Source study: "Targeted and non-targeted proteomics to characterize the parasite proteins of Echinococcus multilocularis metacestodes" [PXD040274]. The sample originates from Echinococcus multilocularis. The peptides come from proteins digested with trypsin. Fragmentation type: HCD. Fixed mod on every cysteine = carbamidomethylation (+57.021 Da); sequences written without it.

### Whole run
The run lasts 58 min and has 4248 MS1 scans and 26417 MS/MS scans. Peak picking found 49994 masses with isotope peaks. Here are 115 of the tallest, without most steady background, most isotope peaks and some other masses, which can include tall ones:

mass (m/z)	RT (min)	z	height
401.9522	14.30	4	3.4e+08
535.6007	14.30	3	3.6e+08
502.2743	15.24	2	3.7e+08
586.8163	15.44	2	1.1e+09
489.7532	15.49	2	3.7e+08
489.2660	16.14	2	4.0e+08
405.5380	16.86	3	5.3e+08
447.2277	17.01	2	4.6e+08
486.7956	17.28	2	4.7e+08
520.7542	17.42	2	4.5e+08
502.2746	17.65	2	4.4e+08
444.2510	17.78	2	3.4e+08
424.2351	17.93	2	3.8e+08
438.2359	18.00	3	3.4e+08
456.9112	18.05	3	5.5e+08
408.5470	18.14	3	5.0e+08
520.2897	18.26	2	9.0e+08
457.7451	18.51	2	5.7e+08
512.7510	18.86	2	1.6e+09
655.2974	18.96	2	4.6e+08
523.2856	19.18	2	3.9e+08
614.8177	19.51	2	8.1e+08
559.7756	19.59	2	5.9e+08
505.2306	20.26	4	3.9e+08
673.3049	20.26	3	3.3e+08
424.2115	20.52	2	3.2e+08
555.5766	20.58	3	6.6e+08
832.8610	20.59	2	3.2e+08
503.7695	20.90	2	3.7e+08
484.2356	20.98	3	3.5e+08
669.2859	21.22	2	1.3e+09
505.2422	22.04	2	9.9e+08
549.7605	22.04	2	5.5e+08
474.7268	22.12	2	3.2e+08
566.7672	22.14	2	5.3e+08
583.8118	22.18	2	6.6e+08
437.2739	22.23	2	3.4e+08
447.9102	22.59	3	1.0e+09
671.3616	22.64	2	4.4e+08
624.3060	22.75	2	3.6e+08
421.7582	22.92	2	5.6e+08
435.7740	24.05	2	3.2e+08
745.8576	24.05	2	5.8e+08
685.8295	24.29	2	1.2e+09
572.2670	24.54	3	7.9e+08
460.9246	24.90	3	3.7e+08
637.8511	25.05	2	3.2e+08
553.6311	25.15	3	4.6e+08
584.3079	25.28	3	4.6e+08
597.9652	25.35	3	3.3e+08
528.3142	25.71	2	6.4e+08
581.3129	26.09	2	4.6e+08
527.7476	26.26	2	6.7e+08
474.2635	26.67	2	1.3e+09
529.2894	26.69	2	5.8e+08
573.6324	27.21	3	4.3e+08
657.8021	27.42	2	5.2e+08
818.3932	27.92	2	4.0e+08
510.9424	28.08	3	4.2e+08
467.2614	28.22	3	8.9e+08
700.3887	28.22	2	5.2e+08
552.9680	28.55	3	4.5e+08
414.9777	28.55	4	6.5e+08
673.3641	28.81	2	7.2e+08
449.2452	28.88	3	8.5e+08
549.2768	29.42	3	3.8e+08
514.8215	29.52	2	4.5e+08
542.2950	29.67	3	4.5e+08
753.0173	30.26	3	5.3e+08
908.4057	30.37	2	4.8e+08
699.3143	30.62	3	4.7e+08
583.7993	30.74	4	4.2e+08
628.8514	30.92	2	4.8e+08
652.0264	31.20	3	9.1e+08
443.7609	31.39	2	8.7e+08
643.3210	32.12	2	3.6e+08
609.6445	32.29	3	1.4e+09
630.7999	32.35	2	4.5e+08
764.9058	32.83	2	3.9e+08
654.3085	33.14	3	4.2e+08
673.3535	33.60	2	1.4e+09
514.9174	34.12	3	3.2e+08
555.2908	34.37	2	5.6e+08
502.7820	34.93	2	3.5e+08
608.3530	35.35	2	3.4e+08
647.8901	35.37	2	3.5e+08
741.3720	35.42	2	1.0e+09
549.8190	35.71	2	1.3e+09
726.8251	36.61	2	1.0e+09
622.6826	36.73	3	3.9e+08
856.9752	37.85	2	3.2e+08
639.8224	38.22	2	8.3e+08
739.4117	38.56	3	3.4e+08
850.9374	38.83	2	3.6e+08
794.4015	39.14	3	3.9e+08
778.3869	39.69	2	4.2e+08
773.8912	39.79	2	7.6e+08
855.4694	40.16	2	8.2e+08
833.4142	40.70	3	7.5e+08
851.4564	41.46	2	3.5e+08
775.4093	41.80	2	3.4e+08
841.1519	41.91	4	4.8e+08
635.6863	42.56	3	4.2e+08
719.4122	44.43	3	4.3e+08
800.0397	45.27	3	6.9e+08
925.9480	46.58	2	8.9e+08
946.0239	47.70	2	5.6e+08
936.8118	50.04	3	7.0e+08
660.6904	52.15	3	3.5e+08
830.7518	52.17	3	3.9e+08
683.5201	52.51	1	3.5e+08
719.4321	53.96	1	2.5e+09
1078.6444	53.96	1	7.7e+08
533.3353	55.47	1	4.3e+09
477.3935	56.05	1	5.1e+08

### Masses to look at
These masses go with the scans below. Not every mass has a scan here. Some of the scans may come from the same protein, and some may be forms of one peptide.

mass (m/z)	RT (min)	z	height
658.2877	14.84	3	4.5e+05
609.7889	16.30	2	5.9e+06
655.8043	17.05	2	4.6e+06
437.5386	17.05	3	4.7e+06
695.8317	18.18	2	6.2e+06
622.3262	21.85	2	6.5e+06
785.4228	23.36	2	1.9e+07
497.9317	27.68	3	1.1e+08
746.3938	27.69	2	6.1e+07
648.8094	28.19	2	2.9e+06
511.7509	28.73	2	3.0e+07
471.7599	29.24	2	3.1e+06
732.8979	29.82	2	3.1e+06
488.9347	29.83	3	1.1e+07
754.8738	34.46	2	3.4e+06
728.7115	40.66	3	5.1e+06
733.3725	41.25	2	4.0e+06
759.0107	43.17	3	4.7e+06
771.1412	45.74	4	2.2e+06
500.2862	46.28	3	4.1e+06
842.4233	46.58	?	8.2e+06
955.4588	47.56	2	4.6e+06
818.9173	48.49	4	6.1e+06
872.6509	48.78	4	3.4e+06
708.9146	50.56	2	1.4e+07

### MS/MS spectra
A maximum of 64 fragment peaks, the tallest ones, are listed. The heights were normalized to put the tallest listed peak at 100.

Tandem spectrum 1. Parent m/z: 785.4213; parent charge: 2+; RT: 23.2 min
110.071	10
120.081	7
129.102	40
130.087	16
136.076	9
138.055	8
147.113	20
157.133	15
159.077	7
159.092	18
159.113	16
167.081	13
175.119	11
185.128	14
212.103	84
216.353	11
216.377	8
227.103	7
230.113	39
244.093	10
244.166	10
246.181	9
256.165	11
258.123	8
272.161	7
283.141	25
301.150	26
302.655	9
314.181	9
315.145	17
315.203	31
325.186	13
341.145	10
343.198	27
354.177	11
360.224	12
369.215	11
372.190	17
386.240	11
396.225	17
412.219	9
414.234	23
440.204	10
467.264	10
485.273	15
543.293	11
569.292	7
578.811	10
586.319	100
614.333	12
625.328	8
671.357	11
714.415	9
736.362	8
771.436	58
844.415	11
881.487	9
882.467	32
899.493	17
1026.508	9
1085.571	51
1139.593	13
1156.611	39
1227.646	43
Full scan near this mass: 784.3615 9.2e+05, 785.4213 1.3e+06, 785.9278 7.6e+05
Hits:
1) ASAIAAWQGKPENVK (confidence 99%)
Protein: Fructose-bisphosphate aldolase (FBPA, Q9GP32)
Fragment annotation: y1-H2O (129.102); y1-NH3 (130.087); y1 (147.113); int(AI-CO) (157.133); b2 (159.077); immonium W (159.092); int(AI) (185.128); b3-H2O (212.103); int(PE) (227.103); b3 (230.113); int(EN) (244.093); y2 (246.181); int(AIA) (256.165); int(AW) (258.123); int(SAI) (272.161); int(QGK) (314.181); int(WQ) (315.145); a4 (315.203); b4-H2O (325.186); int(PEN) (341.145); b4 (343.198); y3 (360.224); a5 (386.240); b5-H2O (396.225); int(GKPE) (412.219); b5 (414.234); b6-H2O (467.264); b6 (485.273); y9(2+) (543.293); y5-NH3 (569.292); y10(2+) (578.811); y5 (586.319); y11(2+) (614.333); b7 (671.357); y6 (714.415); y7 (771.436); y8-H2O (881.487); y8-NH3 (882.467); y8 (899.493); y9 (1085.571); y10-NH3 (1139.593); y10 (1156.611); y11 (1227.646)

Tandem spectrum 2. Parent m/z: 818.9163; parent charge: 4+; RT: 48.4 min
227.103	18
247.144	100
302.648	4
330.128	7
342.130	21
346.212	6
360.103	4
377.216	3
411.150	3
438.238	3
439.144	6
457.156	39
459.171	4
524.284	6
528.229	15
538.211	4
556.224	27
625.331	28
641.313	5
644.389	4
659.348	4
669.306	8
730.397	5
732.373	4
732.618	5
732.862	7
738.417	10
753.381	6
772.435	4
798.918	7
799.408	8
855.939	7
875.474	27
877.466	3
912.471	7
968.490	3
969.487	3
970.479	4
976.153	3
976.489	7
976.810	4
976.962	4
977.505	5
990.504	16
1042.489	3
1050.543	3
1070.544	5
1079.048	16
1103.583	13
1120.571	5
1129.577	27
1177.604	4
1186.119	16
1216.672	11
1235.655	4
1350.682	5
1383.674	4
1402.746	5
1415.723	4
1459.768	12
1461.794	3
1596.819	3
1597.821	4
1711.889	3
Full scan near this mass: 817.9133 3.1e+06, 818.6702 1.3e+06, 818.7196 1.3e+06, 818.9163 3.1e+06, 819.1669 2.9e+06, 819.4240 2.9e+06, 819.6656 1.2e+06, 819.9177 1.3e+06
Hits:
1) VFVPEDDVITGFEINHGWLIDHITFTTR via the M+1 peak (confidence 99%)
Protein: BTB:POZ domain containing protein (EmuJ_000201500, A0A087W0V9)
Fragment annotation: int(PE) (227.103); b2 (247.144); int(DDV) (330.128); int(PED) (342.130); b3 (346.212); int(EDD) (360.103); y3 (377.216); y7(2+) (438.238); int(PEDD) (457.156); int(EDDV) (459.171); y4 (524.284); int(PEDDV) (556.224); y5 (625.331); int(PEDDVI) (669.306); y12(2+) (730.397); y6 (738.417); y19(3+) (753.381); y13(2+) (798.918); y14(2+) (855.939); y7 (875.474); y15(2+) (912.471); y16-NH3(2+) (968.490); y25(3+) (976.153); y25(3+) 13C (976.489); y8 (990.504); y17(2+) (1050.543); y18-NH3(2+) (1070.544); y18(2+) (1079.048); y9 (1103.583); y19-H2O(2+) (1120.571); y19(2+) (1129.577); y20-NH3(2+) (1177.604); y20(2+) (1186.119); y10 (1216.672); y21(2+) (1235.655); y23(2+) (1350.682); y11 (1402.746); y12 (1459.768); y13 (1596.819); y13 13C (1597.821)

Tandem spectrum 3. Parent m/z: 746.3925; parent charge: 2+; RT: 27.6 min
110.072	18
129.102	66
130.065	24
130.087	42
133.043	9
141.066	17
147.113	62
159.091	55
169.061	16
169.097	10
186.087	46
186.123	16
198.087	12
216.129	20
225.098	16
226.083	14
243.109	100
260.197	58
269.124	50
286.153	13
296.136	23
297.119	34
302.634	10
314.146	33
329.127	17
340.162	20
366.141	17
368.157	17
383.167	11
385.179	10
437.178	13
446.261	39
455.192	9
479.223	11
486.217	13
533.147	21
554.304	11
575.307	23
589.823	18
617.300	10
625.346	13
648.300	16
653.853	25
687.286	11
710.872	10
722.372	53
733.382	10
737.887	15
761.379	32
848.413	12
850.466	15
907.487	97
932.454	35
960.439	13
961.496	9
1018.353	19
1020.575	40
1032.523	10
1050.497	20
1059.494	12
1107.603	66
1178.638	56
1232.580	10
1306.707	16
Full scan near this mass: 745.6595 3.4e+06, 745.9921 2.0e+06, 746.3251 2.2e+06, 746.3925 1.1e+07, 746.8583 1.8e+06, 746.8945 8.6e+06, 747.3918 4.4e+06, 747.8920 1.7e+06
Hits:
1) ANGAASLGKFEGELK (confidence 99%)
Protein: Fructose-bisphosphate aldolase (FBPA, Q9GP32)
Fragment annotation: y1-H2O (129.102); y1-NH3 (130.087); y1 (147.113); b2-NH3 (169.061); b2 (186.087); int(GK) (186.123); b3-H2O (225.098); b3-NH3 (226.083); b3 (243.109); y2 (260.197); a4 (286.153); b4-H2O (296.136); b4-NH3 (297.119); b4 (314.146); b5-NH3 (368.157); b5 (385.179); y4 (446.261); b6-NH3 (455.192); y10(2+) (554.304); y5 (575.307); y11(2+) (589.823); y12(2+) (625.346); y13(2+) (653.853); y14(2+) (710.872); y6 (722.372); precursor-NH3(2+) (737.887); y7 (850.466); y8 (907.487); y9 (1020.575); y10 (1107.603); y11 (1178.638); b13 (1232.580); y13 (1306.707)

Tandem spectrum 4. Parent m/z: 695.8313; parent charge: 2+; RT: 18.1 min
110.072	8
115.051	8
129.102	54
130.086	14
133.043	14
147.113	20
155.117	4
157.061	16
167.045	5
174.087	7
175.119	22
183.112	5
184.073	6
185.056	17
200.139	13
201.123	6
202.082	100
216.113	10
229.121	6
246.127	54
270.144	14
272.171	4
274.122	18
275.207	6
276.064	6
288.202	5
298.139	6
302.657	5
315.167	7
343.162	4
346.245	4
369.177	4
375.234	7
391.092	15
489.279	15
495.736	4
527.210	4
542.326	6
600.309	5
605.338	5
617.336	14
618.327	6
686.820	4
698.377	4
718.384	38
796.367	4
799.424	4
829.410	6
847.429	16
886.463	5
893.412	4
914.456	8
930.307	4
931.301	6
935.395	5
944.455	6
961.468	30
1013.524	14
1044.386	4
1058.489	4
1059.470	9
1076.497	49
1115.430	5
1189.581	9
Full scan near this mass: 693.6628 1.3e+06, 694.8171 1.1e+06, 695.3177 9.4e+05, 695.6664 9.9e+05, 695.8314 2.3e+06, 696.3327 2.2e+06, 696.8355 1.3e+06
Hits:
1) SNIDNETQNSLR (confidence 99%)
Protein: BTB:POZ domain containing protein (EmuJ_000201500, A0A087W0V9)
Fragment annotation: a2 (174.087); y1 (175.119); int(SL-H2O) (183.112); b2-H2O (184.073); b2-NH3 (185.056); int(SL) (201.123); b2 (202.082); y2 (288.202); b3-NH3 (298.139); b3 (315.167); int(NID) (343.162); y3 (375.234); y4 (489.279); b5-NH3 (527.210); y5-NH3 (600.309); y5 (617.336); precursor-H2O(2+) (686.820); y6 (718.384); y7-H2O (829.410); y7 (847.429); y8 (961.468); y9-H2O (1058.489); y9-NH3 (1059.470); y9 (1076.497); y10 (1189.581)

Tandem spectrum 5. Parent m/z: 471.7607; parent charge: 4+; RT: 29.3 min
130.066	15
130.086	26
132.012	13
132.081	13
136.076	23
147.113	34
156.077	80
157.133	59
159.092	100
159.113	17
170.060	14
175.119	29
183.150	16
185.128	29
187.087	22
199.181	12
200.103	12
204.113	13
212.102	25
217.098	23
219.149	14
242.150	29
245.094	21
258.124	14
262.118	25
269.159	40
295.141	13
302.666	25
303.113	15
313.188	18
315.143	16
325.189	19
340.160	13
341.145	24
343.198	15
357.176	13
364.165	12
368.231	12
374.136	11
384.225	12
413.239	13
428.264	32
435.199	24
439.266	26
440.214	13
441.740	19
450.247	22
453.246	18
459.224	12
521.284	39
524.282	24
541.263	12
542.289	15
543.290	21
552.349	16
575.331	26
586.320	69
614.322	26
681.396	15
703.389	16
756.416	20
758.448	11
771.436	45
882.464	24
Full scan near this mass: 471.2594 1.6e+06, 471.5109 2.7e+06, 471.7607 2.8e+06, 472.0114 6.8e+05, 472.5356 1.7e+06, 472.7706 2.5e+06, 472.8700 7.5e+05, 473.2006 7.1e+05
Hits:
1) ALQASAIAAWQGKPENVK via the M+2 peak (confidence 99%)
Protein: Fructose-bisphosphate aldolase (FBPA, Q9GP32)
Fragment annotation: y1-NH3 (130.086); y1 (147.113); a2 (157.133); immonium W (159.092); b2 (185.128); b3 (313.188); int(PEN) (341.145); y3-NH3 (343.198); b4 (384.225); int(PENV) (440.214); y8-NH3(2+) (441.740); y8(2+) (450.247); b5-H2O (453.246); b6-H2O (524.282); b6 (542.289); y9(2+) (543.290); y5 (586.320); y11(2+) (614.322); y7 (771.436); y8-NH3 (882.464)

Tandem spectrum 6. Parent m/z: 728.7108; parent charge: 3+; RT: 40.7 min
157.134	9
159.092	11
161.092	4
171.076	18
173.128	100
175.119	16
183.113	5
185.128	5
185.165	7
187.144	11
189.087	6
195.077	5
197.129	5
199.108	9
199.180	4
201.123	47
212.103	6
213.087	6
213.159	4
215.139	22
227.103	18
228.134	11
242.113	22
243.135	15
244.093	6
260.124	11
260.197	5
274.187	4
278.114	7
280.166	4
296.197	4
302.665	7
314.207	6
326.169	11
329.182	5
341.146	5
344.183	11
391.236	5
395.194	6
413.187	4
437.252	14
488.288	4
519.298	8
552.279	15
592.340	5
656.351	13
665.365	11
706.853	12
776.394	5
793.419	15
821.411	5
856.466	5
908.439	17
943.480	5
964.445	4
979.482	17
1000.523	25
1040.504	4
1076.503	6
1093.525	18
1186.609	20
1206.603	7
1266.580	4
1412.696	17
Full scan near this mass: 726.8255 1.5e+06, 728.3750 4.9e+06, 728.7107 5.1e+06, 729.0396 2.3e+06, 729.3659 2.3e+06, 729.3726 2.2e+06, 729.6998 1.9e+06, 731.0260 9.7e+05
Hits:
1) SIIETLNPEWGSTVHQMLK via the M+1 peak (confidence 98%)
Protein: BTB:POZ domain containing protein (EmuJ_000201500, A0A087W0V9)
Fragment annotation: immonium W (159.092); a2 (173.128); b2-H2O (183.113); b2 (201.123); y2 (260.197); b3-H2O (296.197); b3 (314.207); int(IET-H2O) (326.169); int(TLN) (329.182); int(NPE) (341.146); int(IET) (344.183); y3 (391.236); y4 (519.298); y5 (656.351); y12(2+) (706.853); y7 (856.466); y9 (1000.523); y10 (1186.609); y12 (1412.696)

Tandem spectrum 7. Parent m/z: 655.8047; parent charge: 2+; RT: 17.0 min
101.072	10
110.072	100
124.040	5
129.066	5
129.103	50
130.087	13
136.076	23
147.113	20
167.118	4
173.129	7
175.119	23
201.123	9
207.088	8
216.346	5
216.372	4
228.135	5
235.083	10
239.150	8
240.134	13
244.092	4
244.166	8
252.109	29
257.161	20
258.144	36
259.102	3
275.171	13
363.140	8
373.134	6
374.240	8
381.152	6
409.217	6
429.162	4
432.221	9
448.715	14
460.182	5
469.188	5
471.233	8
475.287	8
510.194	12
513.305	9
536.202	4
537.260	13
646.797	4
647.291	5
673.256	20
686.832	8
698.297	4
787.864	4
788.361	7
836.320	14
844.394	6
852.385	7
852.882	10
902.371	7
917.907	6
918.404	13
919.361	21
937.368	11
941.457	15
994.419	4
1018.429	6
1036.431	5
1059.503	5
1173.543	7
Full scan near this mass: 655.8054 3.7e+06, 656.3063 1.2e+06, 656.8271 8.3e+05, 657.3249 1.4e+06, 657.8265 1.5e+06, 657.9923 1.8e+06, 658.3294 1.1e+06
Hits:
1) HNEEYYTVQK (confidence 99%)
Protein: BTB:POZ domain containing protein (EmuJ_000201500, A0A087W0V9)
Fragment annotation: immonium Q (101.072); immonium H (110.072); y1-H2O (129.103); y1-NH3 (130.087); immonium Y (136.076); y1 (147.113); int(TV-CO) (173.129); int(TV) (201.123); int(VQ) (228.135); b2-NH3 (235.083); int(NE) (244.092); b2 (252.109); y2-H2O (257.161); y2-NH3 (258.144); y2 (275.171); b3-H2O (363.140); int(NEE) (373.134); y3 (374.240); b3 (381.152); b7-H2O(2+) (460.182); b7(2+) (469.188); y4 (475.287); b4 (510.194); int(NEEY) (536.202); precursor-H2O(2+) (646.797); precursor-NH3(2+) (647.291); b5 (673.256); b6 (836.320); b7-H2O (919.361); b7 (937.368); b8-H2O (1018.429); b8 (1036.431); y8 (1059.503); y9 (1173.543)

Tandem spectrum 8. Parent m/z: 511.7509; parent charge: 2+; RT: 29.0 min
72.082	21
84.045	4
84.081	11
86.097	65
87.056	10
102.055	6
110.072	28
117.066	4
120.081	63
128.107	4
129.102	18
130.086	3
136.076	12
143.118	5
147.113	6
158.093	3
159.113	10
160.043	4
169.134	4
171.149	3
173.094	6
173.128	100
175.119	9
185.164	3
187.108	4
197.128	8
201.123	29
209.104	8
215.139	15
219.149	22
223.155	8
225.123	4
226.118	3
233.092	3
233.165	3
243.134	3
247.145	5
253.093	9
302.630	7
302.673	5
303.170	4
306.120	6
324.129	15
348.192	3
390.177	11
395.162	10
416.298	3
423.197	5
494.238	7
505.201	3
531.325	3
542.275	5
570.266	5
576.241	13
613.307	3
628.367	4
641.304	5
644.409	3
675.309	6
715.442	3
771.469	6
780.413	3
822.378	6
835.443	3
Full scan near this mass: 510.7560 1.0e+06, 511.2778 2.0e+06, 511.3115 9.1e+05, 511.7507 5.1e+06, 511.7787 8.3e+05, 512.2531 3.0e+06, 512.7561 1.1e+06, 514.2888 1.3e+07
Hits:
1) SLFVAN(+0.98)HAY (confidence 65%)
2) another sequence or form (confidence 35%)
Protein: Fructose-bisphosphate aldolase (FBPA, Q9GP32), if the peptide is right
Fragment annotation: immonium V (72.082); immonium L/I (86.097); immonium H (110.072); immonium F (120.081); immonium Y (136.076); a2 (173.128); b2 (201.123); int(HA) (209.104); int(FV-CO) (219.149); int(FV) (247.145); int(N(+0.98)H) (253.093); int(AN(+0.98)H) (324.129); b3 (348.192); y3 (390.177); int(VAN(+0.98)H) (423.197); y4 (505.201); y5 (576.241); y6 (675.309); y7 (822.378)

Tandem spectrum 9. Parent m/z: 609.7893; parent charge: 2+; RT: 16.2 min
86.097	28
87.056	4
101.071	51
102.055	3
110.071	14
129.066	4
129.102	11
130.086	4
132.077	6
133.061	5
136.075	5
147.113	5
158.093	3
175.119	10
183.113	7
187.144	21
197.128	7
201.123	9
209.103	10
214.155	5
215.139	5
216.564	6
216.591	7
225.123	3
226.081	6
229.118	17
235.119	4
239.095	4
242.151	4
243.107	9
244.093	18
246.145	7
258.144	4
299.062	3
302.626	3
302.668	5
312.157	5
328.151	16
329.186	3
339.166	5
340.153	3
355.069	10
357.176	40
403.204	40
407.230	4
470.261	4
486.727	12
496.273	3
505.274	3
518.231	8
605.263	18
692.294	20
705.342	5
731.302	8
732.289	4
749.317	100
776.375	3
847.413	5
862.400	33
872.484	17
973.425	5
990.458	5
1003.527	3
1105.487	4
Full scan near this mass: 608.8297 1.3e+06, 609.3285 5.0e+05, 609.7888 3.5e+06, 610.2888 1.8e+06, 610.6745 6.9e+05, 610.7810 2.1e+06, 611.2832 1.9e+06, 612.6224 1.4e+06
Hits:
1) LDQLGSSDGGNR (confidence 99%)
Protein: BTB:POZ domain containing protein (EmuJ_000201500, A0A087W0V9)
Fragment annotation: immonium L/I (86.097); immonium N (87.056); immonium Q (101.071); y1-NH3 (158.093); y1 (175.119); a2 (201.123); int(QL-CO) (214.155); b2 (229.118); int(QL) (242.151); int(DQ) (244.093); int(LGS) (258.144); a3 (329.186); b3-H2O (339.166); b3-NH3 (340.153); b3 (357.176); y4 (403.204); b4 (470.261); y10-H2O(2+) (486.727); y5 (518.231); y6 (605.263); y7 (692.294); y8-H2O (731.302); y8-NH3 (732.289); y8 (749.317); y9 (862.400); y10-NH3 (973.425); y10 (990.458); y11 (1105.487)

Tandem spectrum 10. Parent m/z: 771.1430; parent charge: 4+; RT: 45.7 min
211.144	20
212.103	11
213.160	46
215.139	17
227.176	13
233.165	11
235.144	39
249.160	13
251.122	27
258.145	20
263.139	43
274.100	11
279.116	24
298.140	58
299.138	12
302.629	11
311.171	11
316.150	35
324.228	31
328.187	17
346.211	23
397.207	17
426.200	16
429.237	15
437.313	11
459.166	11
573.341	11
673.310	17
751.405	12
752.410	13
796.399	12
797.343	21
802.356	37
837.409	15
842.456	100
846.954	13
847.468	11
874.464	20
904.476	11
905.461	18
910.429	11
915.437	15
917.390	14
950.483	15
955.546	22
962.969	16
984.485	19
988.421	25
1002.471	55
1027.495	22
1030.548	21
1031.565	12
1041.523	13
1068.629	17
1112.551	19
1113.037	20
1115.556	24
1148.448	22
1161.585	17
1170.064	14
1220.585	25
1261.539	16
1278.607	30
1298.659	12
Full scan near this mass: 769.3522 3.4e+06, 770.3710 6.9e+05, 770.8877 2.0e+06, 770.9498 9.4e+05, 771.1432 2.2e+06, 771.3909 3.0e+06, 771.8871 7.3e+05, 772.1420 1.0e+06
Hits:
1) LVDSLLTDGLEDAFHGVHMGVTAENIAQK via the M+1 peak (confidence 99%)
Protein: Acetyl coenzyme A acetyltransferase cytosolic (EmuJ_000976900, A0A068YIR7)
Fragment annotation: b2 (213.160); y2-NH3 (258.145); int(DSL-H2O) (298.140); int(DSL) (316.150); b3 (328.187); y3 (346.211); b4-H2O (397.207); int(DSLL) (429.237); y5 (573.341); y15(2+) (796.399); y8 (874.464); y17(2+) (905.461); y18(2+) (962.969); y19(2+) (1027.495); y10 (1030.548); y21(2+) (1112.551); y11 (1161.585); y22(2+) (1170.064); y23(2+) (1220.585); y12 (1298.659)

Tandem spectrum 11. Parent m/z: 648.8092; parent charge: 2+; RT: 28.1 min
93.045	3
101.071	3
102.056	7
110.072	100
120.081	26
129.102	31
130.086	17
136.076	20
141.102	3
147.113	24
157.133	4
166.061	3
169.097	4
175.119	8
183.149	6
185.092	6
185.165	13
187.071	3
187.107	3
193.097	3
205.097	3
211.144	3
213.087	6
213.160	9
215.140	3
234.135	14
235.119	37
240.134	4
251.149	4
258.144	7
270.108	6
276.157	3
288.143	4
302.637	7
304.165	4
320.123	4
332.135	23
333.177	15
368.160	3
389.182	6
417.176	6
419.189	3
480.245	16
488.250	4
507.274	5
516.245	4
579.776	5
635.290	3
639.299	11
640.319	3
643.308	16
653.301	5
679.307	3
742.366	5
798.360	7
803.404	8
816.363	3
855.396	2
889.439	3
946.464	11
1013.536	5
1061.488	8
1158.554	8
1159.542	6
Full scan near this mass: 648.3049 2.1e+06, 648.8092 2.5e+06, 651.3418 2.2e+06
Hits:
1) HPDGFVYFGEK via the M+1 peak (confidence 99%)
Protein: BTB:POZ domain containing protein (EmuJ_000201500, A0A087W0V9)
Fragment annotation: immonium E (102.056); immonium H (110.072); immonium F (120.081); y1-H2O (129.102); y1-NH3 (130.086); immonium Y (136.076); y1 (147.113); int(PD-CO) (185.092); int(GE) (187.071); int(GF) (205.097); int(PD) (213.087); b2 (235.119); y2-H2O (258.144); int(PDG) (270.108); y2 (276.157); int(GFV) (304.165); int(DGF) (320.123); b3-H2O (332.135); y3 (333.177); int(YFG) (368.160); int(PDGF) (417.176); int(DGFV) (419.189); y4 (480.245); int(PDGFV) (516.245); y10(2+) (579.776); b6-H2O (635.290); precursor-H2O(2+) (639.299); y5 (643.308); b6 (653.301); int(PDGFVY) (679.307); y6 (742.366); b7-H2O (798.360); b7 (816.363); y7 (889.439); y8 (946.464); y9 (1061.488); y10 (1158.554)

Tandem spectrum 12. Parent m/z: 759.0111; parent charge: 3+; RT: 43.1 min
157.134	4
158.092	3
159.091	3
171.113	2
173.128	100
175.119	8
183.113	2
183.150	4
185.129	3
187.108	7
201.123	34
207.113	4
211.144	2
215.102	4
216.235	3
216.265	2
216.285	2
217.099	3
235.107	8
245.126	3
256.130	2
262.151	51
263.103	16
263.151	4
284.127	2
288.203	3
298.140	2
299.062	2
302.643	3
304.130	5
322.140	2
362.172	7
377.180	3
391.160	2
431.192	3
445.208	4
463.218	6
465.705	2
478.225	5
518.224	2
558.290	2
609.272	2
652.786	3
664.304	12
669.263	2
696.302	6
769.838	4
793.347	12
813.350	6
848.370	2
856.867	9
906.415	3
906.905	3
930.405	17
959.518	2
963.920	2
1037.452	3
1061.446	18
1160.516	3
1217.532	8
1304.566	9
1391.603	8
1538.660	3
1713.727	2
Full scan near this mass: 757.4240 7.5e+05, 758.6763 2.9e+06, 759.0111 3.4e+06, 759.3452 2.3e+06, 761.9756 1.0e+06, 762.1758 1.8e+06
Hits:
1) TVFDVSSFSSGVMHEWTDSR via the M+1 peak (confidence 99%)
Protein: BTB:POZ domain containing protein (EmuJ_000201500, A0A087W0V9)
Fragment annotation: y1-NH3 (158.092); immonium W (159.091); a2 (173.128); y1 (175.119); b2-H2O (183.113); int(VS) (187.108); b2 (201.123); int(SF-CO) (207.113); int(DV) (215.102); int(SF-H2O) (217.099); int(SF) (235.107); y2-NH3 (245.126); y2 (262.151); int(FD) (263.103); int(SSF-H2O) (304.130); int(SSF) (322.140); int(VFD) (362.172); y3 (377.180); b4-H2O (445.208); b4 (463.218); y7(2+) (465.705); y4 (478.225); y10(2+) (609.272); y11(2+) (652.786); y5 (664.304); y12(2+) (696.302); y13(2+) (769.838); y6 (793.347); y14(2+) (813.350); y15(2+) (856.867); y7 (930.405); y17(2+) (963.920); y18(2+) (1037.452); y8 (1061.446); y9 (1160.516); y10 (1217.532); y11 (1304.566); y12 (1391.603); y13 (1538.660)

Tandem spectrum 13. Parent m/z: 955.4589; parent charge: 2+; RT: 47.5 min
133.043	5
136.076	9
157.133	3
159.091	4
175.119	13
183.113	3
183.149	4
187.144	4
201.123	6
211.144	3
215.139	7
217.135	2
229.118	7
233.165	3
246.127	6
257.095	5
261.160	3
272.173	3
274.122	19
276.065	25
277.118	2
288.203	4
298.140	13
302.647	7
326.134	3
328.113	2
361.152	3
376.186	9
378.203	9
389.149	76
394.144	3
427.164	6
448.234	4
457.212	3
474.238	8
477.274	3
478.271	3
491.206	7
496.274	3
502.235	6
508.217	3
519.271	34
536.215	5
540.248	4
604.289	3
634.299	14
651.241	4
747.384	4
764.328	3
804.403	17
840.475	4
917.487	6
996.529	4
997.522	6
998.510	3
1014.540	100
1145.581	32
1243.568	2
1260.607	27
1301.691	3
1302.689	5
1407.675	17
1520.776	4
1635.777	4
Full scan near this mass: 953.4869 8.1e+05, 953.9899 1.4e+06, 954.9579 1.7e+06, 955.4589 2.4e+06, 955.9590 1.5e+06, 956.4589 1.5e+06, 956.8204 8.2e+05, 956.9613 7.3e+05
Hits:
1) LCDLFDMPLGIDACLR via the M+1 peak (confidence 99%)
Protein: BTB:POZ domain containing protein (EmuJ_000201500, A0A087W0V9)
Fragment annotation: immonium C(cam) (133.043); y1 (175.119); int(PL-CO) (183.149); int(DL-CO) (201.123); int(PL) (211.144); int(DL) (229.118); int(LF-CO) (233.165); a2 (246.127); int(LF) (261.160); b2 (274.122); int(CD) (276.065); y2 (288.203); a3 (361.152); int(DLF) (376.186); b3 (389.149); int(FDM) (394.144); y3 (448.234); int(DMPL) (457.212); a4 (474.238); int(PLGID) (496.274); b4 (502.235); y4 (519.271); int(CDLF) (536.215); y5 (634.299); y6 (747.384); b6 (764.328); y7 (804.403); y8 (917.487); y9-H2O (996.529); y9-NH3 (997.522); y9 (1014.540); y10 (1145.581); y11 (1260.607); y12 (1407.675); y14 (1635.777)

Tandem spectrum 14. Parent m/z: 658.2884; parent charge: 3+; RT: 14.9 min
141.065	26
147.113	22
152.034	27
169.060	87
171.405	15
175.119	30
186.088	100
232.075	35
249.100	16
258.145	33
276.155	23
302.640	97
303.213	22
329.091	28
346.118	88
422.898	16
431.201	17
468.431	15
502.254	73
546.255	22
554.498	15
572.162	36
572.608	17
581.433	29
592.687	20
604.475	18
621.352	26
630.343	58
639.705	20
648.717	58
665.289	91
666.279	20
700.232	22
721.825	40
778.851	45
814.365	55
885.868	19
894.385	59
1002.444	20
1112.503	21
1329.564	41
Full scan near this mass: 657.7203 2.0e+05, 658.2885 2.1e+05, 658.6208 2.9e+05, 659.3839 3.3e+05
Hits:
1) GQCANIGCETHDKPEEK (confidence 99%)
Protein: ATP-dependent RNA helicase (EmuJ_000843100, A0A068Y7R8)
Fragment annotation: y1 (147.113); b2-NH3 (169.060); b2 (186.088); int(CA) (232.075); y2-H2O (258.145); y2 (276.155); b3-NH3 (329.091); b3 (346.118); y4 (502.254); y5 (630.343); y11(2+) (665.289); y12(2+) (721.825); y13(2+) (778.851); y14(2+) (814.365); y15-NH3(2+) (885.868); y15(2+) (894.385); y9 (1112.503); y11 (1329.564)

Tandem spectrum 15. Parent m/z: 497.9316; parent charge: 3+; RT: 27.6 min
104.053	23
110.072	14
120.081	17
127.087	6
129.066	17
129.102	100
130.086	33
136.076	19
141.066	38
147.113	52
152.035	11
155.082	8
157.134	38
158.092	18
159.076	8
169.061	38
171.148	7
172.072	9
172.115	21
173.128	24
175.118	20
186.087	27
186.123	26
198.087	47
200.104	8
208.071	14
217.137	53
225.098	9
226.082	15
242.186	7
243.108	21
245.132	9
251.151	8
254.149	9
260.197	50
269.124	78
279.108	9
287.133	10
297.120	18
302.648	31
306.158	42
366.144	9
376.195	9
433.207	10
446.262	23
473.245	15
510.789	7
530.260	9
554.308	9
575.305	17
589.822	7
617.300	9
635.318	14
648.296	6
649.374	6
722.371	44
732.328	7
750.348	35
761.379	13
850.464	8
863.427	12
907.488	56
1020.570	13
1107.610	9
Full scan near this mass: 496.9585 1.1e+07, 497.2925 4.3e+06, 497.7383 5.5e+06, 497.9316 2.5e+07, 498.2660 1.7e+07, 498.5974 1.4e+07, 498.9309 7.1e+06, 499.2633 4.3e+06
The same neutral mass as scan 3, at another charge and at about the same time. Shared peaks include scan 3's y5, y6, y7, y8, y9, y10, y10(2+) and y11(2+).
Hits:
1) ANGAASLGKFEGELK (confidence 99%)
Protein: Fructose-bisphosphate aldolase (FBPA, Q9GP32)
Fragment annotation: immonium F (120.081); y1-H2O (129.102); y1-NH3 (130.086); y1 (147.113); a2 (158.092); b2-NH3 (169.061); b2 (186.087); int(GAA) (200.104); b3-H2O (225.098); b3-NH3 (226.082); y2-H2O (242.186); b3 (243.108); y2 (260.197); int(GAAS) (287.133); b4-NH3 (297.120); y4 (446.262); y9(2+) (510.789); y10(2+) (554.308); y5 (575.305); y11(2+) (589.822); y6 (722.371); y7 (850.464); y8 (907.488); y9 (1020.570); y10 (1107.610)

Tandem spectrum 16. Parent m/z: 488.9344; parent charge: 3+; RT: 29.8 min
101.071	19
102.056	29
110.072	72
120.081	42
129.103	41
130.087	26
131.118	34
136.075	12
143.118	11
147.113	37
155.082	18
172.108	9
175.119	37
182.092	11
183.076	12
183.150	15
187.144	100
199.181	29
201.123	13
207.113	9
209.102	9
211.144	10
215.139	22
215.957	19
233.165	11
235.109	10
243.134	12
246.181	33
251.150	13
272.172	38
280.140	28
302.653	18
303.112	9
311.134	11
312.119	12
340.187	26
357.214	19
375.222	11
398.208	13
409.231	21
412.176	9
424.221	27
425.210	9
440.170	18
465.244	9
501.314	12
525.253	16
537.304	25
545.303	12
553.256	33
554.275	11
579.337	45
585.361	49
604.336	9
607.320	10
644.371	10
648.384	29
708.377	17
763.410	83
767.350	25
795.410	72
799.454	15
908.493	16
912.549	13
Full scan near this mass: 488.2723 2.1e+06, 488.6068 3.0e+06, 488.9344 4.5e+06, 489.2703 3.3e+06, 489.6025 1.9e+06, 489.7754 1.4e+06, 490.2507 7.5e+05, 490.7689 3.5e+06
Hits:
1) LCAAHIVDPIEVK (confidence 99%)
Protein: BTB:POZ domain containing protein (EmuJ_000201500, A0A087W0V9)
Fragment annotation: immonium E (102.056); immonium H (110.072); y1-H2O (129.103); y1-NH3 (130.087); y1 (147.113); y2 (246.181); int(AAH) (280.140); int(CAA) (303.112); int(PIE) (340.187); y3-H2O (357.214); y3 (375.222); int(CAAH) (440.170); int(HIVD) (465.244); b5 (553.256); y5 (585.361); y7 (799.454); y8 (912.549)

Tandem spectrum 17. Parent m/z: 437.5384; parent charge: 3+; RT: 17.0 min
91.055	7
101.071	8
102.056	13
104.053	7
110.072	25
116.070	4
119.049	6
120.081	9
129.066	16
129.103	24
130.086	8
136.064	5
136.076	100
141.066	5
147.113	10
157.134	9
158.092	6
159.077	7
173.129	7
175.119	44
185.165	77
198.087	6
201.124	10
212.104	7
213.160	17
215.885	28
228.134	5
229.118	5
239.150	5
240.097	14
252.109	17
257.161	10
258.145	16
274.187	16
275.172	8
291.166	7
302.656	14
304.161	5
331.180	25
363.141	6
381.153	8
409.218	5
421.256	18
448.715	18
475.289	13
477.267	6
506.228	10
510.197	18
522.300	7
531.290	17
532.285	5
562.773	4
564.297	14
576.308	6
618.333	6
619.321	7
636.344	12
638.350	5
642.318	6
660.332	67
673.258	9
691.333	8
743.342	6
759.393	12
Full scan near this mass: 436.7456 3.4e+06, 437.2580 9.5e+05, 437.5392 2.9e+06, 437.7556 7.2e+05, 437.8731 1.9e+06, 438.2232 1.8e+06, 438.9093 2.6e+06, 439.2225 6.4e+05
The same neutral mass as scan 7, at another charge and at about the same time. Shared peaks include that scan's b2, b3, b4, b5, y1, y2 and y4.
Hits:
1) HNEEYYTVQK (confidence 99%)
Protein: BTB:POZ domain containing protein (EmuJ_000201500, A0A087W0V9)
Fragment annotation: immonium Q (101.071); immonium E (102.056); immonium H (110.072); y1-H2O (129.103); y1-NH3 (130.086); immonium Y (136.076); y1 (147.113); b2 (252.109); y2-H2O (257.161); y2-NH3 (258.145); y2 (275.172); b3-H2O (363.141); b3 (381.153); y4 (475.289); b4 (510.197); y5 (638.350); b5 (673.258)

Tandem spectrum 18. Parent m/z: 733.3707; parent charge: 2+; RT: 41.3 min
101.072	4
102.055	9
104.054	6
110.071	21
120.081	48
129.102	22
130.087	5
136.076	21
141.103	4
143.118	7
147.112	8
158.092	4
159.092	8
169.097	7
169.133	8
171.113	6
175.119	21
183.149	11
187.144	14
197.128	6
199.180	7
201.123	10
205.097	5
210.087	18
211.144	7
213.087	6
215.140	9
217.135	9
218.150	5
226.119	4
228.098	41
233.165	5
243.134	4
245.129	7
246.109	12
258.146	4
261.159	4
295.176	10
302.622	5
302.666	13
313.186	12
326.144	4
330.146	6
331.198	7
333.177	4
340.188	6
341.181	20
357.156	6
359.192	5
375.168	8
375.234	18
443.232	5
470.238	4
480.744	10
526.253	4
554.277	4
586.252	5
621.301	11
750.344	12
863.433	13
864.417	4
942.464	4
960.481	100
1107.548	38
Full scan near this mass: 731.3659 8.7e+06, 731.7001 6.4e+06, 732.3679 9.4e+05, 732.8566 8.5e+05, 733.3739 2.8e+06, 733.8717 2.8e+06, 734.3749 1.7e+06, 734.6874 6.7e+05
Hits:
1) GSTIFPLEMDLSR (confidence 99%)
Protein: PRKCA binding protein (A0A0S4MKR8)
Fragment annotation: immonium E (102.055); immonium M (104.054); immonium F (120.081); y1-NH3 (158.092); y1 (175.119); int(PL-CO) (183.149); int(TI-CO) (187.144); int(TI-H2O) (197.128); int(LS) (201.123); int(PL) (211.144); int(TI) (215.140); int(FP-CO) (217.135); b3-H2O (228.098); int(IF-CO) (233.165); int(LE) (243.134); int(FP) (245.129); b3 (246.109); int(IF) (261.159); a4 (331.198); int(PLE) (340.188); b4-H2O (341.181); b4 (359.192); y3 (375.234); y8(2+) (480.744); y9(2+) (554.277); int(PLEMD) (586.252); y5 (621.301); y6 (750.344); y7 (863.433); y8-H2O (942.464); y8 (960.481); y9 (1107.548)

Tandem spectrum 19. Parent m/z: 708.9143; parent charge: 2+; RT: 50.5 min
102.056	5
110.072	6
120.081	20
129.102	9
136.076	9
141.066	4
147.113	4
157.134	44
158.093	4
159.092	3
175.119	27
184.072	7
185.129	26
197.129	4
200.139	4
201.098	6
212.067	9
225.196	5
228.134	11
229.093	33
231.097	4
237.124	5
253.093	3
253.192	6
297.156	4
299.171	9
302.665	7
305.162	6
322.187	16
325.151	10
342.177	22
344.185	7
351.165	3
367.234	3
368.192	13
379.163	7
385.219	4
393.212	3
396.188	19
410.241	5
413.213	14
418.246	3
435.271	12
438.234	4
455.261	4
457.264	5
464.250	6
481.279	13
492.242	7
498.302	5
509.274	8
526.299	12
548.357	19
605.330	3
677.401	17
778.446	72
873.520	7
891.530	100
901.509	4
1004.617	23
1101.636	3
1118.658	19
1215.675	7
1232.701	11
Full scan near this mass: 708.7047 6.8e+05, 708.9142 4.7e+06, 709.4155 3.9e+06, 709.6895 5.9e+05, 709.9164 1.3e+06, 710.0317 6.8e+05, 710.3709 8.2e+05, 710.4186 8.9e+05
Hits:
1) ALNNLLTELLFR (confidence 99%)
Protein: BTB:POZ domain containing protein (EmuJ_000201500, A0A087W0V9)
Fragment annotation: immonium E (102.056); immonium F (120.081); a2 (157.134); y1-NH3 (158.093); y1 (175.119); b2 (185.129); int(LN-CO) (200.139); int(NN-CO) (201.098); int(LN) (228.134); int(NN) (229.093); int(TE) (231.097); b3 (299.171); y2-NH3 (305.162); y2 (322.187); int(LNN) (342.177); int(LTE) (344.185); a4 (385.219); b4-NH3 (396.188); b4 (413.213); y3-NH3 (418.246); y3 (435.271); int(LNNL) (455.261); int(LLTE) (457.264); a5 (498.302); b5-NH3 (509.274); b5 (526.299); y4 (548.357); y5 (677.401); y6 (778.446); y7-H2O (873.520); y7 (891.530); y8 (1004.617); y9-NH3 (1101.636); y9 (1118.658); y10-NH3 (1215.675); y10 (1232.701)

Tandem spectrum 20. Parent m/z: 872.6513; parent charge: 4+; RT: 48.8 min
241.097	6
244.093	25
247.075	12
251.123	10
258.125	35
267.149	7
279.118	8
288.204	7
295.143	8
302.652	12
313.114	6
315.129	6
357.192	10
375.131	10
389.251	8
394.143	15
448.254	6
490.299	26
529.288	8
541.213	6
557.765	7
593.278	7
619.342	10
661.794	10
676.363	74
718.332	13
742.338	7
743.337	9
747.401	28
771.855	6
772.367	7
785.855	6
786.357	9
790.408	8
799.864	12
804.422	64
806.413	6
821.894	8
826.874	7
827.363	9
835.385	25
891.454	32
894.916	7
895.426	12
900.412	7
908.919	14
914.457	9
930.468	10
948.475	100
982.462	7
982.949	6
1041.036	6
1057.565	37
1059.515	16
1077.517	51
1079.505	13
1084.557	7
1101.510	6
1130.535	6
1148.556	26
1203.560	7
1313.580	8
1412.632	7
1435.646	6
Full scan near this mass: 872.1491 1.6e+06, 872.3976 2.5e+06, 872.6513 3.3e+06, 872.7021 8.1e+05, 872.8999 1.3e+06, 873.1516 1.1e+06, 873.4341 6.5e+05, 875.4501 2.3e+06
Hits: unknown

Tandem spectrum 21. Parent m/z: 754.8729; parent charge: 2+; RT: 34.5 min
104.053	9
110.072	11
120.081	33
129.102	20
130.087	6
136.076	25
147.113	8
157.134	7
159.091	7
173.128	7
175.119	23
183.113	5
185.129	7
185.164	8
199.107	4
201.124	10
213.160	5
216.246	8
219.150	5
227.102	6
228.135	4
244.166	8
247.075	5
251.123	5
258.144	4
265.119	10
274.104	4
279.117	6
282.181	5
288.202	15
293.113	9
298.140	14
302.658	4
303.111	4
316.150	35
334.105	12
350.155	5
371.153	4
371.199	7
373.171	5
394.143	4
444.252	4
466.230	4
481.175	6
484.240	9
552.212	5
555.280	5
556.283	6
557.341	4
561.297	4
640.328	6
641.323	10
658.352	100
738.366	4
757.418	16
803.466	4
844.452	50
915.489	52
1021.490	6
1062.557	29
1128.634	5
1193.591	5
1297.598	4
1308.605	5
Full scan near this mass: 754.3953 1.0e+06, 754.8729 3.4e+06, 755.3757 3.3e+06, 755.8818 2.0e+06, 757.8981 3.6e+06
Hits:
1) ISDMFASVPGSEIR (confidence 99%)
Protein: High temperature induced dauer formation protein (EmuJ_000046600, A0A087VXA6)
Fragment annotation: immonium M (104.053); immonium F (120.081); a2 (173.128); y1 (175.119); b2-H2O (183.113); b2 (201.124); int(DM) (247.075); int(MF-CO) (251.123); int(ASV) (258.144); int(GSE) (274.104); int(MF) (279.117); y2 (288.202); b3-H2O (298.140); b3 (316.150); int(SDM) (334.105); int(MFA) (350.155); int(PGSE) (371.153); int(DMF) (394.143); int(SDMF) (481.175); int(PGSEI) (484.240); y5 (561.297); y6-NH3 (641.323); y6 (658.352); y7 (757.418); y8 (844.452); y9 (915.489); y10 (1062.557); y11 (1193.591)

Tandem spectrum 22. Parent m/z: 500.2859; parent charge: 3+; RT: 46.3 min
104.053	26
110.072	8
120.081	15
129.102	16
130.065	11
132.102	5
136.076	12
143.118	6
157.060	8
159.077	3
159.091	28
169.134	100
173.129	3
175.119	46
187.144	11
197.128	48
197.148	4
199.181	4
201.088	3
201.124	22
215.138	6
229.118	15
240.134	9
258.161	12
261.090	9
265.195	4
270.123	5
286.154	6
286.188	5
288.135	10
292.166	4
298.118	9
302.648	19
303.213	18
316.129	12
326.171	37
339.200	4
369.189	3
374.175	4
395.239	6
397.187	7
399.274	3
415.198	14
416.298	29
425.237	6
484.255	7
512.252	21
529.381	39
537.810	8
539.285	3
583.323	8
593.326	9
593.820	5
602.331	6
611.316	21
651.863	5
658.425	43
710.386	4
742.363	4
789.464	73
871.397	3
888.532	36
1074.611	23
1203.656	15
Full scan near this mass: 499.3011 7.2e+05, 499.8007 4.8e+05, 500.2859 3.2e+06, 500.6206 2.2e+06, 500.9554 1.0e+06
Hits:
1) VPVEWVMELLKR (confidence 99%)
Protein: BTB:POZ domain containing protein (EmuJ_000201500, A0A087W0V9)
Fragment annotation: immonium M (104.053); immonium W (159.091); a2 (169.134); y1 (175.119); b2 (197.128); int(VE-CO) (201.124); int(VE) (229.118); int(WV-CO) (258.161); int(ME) (261.090); y4(2+) (265.195); int(WV) (286.154); y2-NH3 (286.188); int(EW-CO) (288.135); int(EW-H2O) (298.118); y2 (303.213); int(EW) (316.129); int(PVE) (326.171); int(MEL) (374.175); y6(2+) (395.239); int(VEW-H2O) (397.187); y3-NH3 (399.274); int(VEW) (415.198); y3 (416.298); b4 (425.237); int(PVEW) (512.252); y4 (529.381); y8(2+) (537.810); a5 (583.323); y9-H2O(2+) (593.326); y9-NH3(2+) (593.820); y9(2+) (602.331); b5 (611.316); y10(2+) (651.863); y5 (658.425); b6 (710.386); int(PVEWVM) (742.363); y6 (789.464); y7 (888.532); y8 (1074.611); y9 (1203.656)

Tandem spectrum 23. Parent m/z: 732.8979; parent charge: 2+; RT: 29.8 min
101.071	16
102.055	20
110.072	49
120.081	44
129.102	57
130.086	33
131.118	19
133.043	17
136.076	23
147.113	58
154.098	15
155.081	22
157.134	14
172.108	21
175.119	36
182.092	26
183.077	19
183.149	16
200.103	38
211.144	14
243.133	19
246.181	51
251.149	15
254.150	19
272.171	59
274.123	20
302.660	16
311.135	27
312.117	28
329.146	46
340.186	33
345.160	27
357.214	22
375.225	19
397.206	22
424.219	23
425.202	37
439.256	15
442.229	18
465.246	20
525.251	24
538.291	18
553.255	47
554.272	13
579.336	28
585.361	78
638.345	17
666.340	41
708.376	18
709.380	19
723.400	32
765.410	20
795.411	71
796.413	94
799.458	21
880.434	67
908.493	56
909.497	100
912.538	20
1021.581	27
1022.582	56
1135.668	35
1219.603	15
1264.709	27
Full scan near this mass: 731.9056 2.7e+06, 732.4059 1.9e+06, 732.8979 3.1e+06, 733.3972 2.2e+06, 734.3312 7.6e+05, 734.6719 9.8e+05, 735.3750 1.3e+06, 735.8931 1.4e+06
The same neutral mass as scan 16, in a different charge state and at about the same time. The peaks in common include that scan's b5, y1, y2, y3, y5, y7 and y8.
Hits:
1) LCAAHIVDPIEVK (confidence 99%)
Protein: BTB:POZ domain containing protein (EmuJ_000201500, A0A087W0V9)
Fragment annotation: immonium E (102.055); immonium H (110.072); y1-H2O (129.102); y1-NH3 (130.086); immonium C(cam) (133.043); y1 (147.113); y2 (246.181); b2 (274.123); int(PIE) (340.186); b3 (345.160); y3-H2O (357.214); y3 (375.225); int(PIEV) (439.256); int(HIVD) (465.246); b5 (553.255); y5 (585.361); a6 (638.345); b6 (666.340); b7 (765.410); y7 (799.458); b8 (880.434); y8 (912.538); b11 (1219.603)

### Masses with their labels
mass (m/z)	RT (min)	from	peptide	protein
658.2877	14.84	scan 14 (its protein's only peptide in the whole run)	GQCANIGCETHDKPEEK	ATP-dependent RNA helicase (A0A068Y7R8) (rests on one peptide)
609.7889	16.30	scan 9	LDQLGSSDGGNR	BTB:POZ domain containing protein (A0A087W0V9)
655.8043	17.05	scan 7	HNEEYYTVQK	BTB:POZ domain containing protein (A0A087W0V9)
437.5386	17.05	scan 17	HNEEYYTVQK	BTB:POZ domain containing protein (A0A087W0V9)
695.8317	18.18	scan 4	SNIDNETQNSLR	BTB:POZ domain containing protein (A0A087W0V9)
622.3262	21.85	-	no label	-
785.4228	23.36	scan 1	ASAIAAWQGKPENVK	FBPA
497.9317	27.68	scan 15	ANGAASLGKFEGELK	FBPA
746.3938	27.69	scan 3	ANGAASLGKFEGELK	FBPA
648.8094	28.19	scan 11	HPDGFVYFGEK via the M+1 peak	BTB:POZ domain containing protein (A0A087W0V9)
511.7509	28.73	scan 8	SLFVAN(+0.98)HAY (uncertain)	FBPA, if the peptide is right
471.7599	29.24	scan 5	ALQASAIAAWQGKPENVK via the M+2 peak	FBPA
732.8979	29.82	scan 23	LCAAHIVDPIEVK	BTB:POZ domain containing protein (A0A087W0V9)
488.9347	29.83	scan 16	LCAAHIVDPIEVK	BTB:POZ domain containing protein (A0A087W0V9)
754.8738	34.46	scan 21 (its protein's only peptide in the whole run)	ISDMFASVPGSEIR	High temperature induced dauer formation protein (A0A087VXA6) (rests on one peptide)
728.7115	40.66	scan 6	SIIETLNPEWGSTVHQMLK via the M+1 peak	BTB:POZ domain containing protein (A0A087W0V9)
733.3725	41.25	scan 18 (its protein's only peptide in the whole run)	GSTIFPLEMDLSR	PRKCA binding protein (A0A0S4MKR8) (rests on one peptide)
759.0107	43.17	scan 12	TVFDVSSFSSGVMHEWTDSR via the M+1 peak	BTB:POZ domain containing protein (A0A087W0V9)
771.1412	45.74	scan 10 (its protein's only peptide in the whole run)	LVDSLLTDGLEDAFHGVHMGVTAENIAQK via the M+1 peak	Acetyl coenzyme A acetyltransferase cytosolic (A0A068YIR7) (rests on one peptide)
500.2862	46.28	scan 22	VPVEWVMELLKR	BTB:POZ domain containing protein (A0A087W0V9)
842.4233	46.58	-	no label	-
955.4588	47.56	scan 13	LCDLFDMPLGIDACLR via the M+1 peak	BTB:POZ domain containing protein (A0A087W0V9)
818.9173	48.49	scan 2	VFVPEDDVITGFEINHGWLIDHITFTTR via the M+1 peak	BTB:POZ domain containing protein (A0A087W0V9)
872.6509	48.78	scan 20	no label	-
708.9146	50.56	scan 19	ALNNLLTELLFR	BTB:POZ domain containing protein (A0A087W0V9)

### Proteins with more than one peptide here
- Scans 1, 3, 5 and 15: 3 peptides of Fructose-bisphosphate aldolase (FBPA, Q9GP32). These scans cover residues 305-322 and 334-348 of its 363 residues. Scan 8 may belong here too.
- Scans 2, 4, 6, 7, 9, 11, 12, 13, 16, 17, 19, 22 and 23: 11 peptides of BTB:POZ domain containing protein (EmuJ_000201500, A0A087W0V9). These scans cover residues 108-147, 186-197, 204-214, 226-238, 331-368, 373-404 and 446-464 of its 470 residues.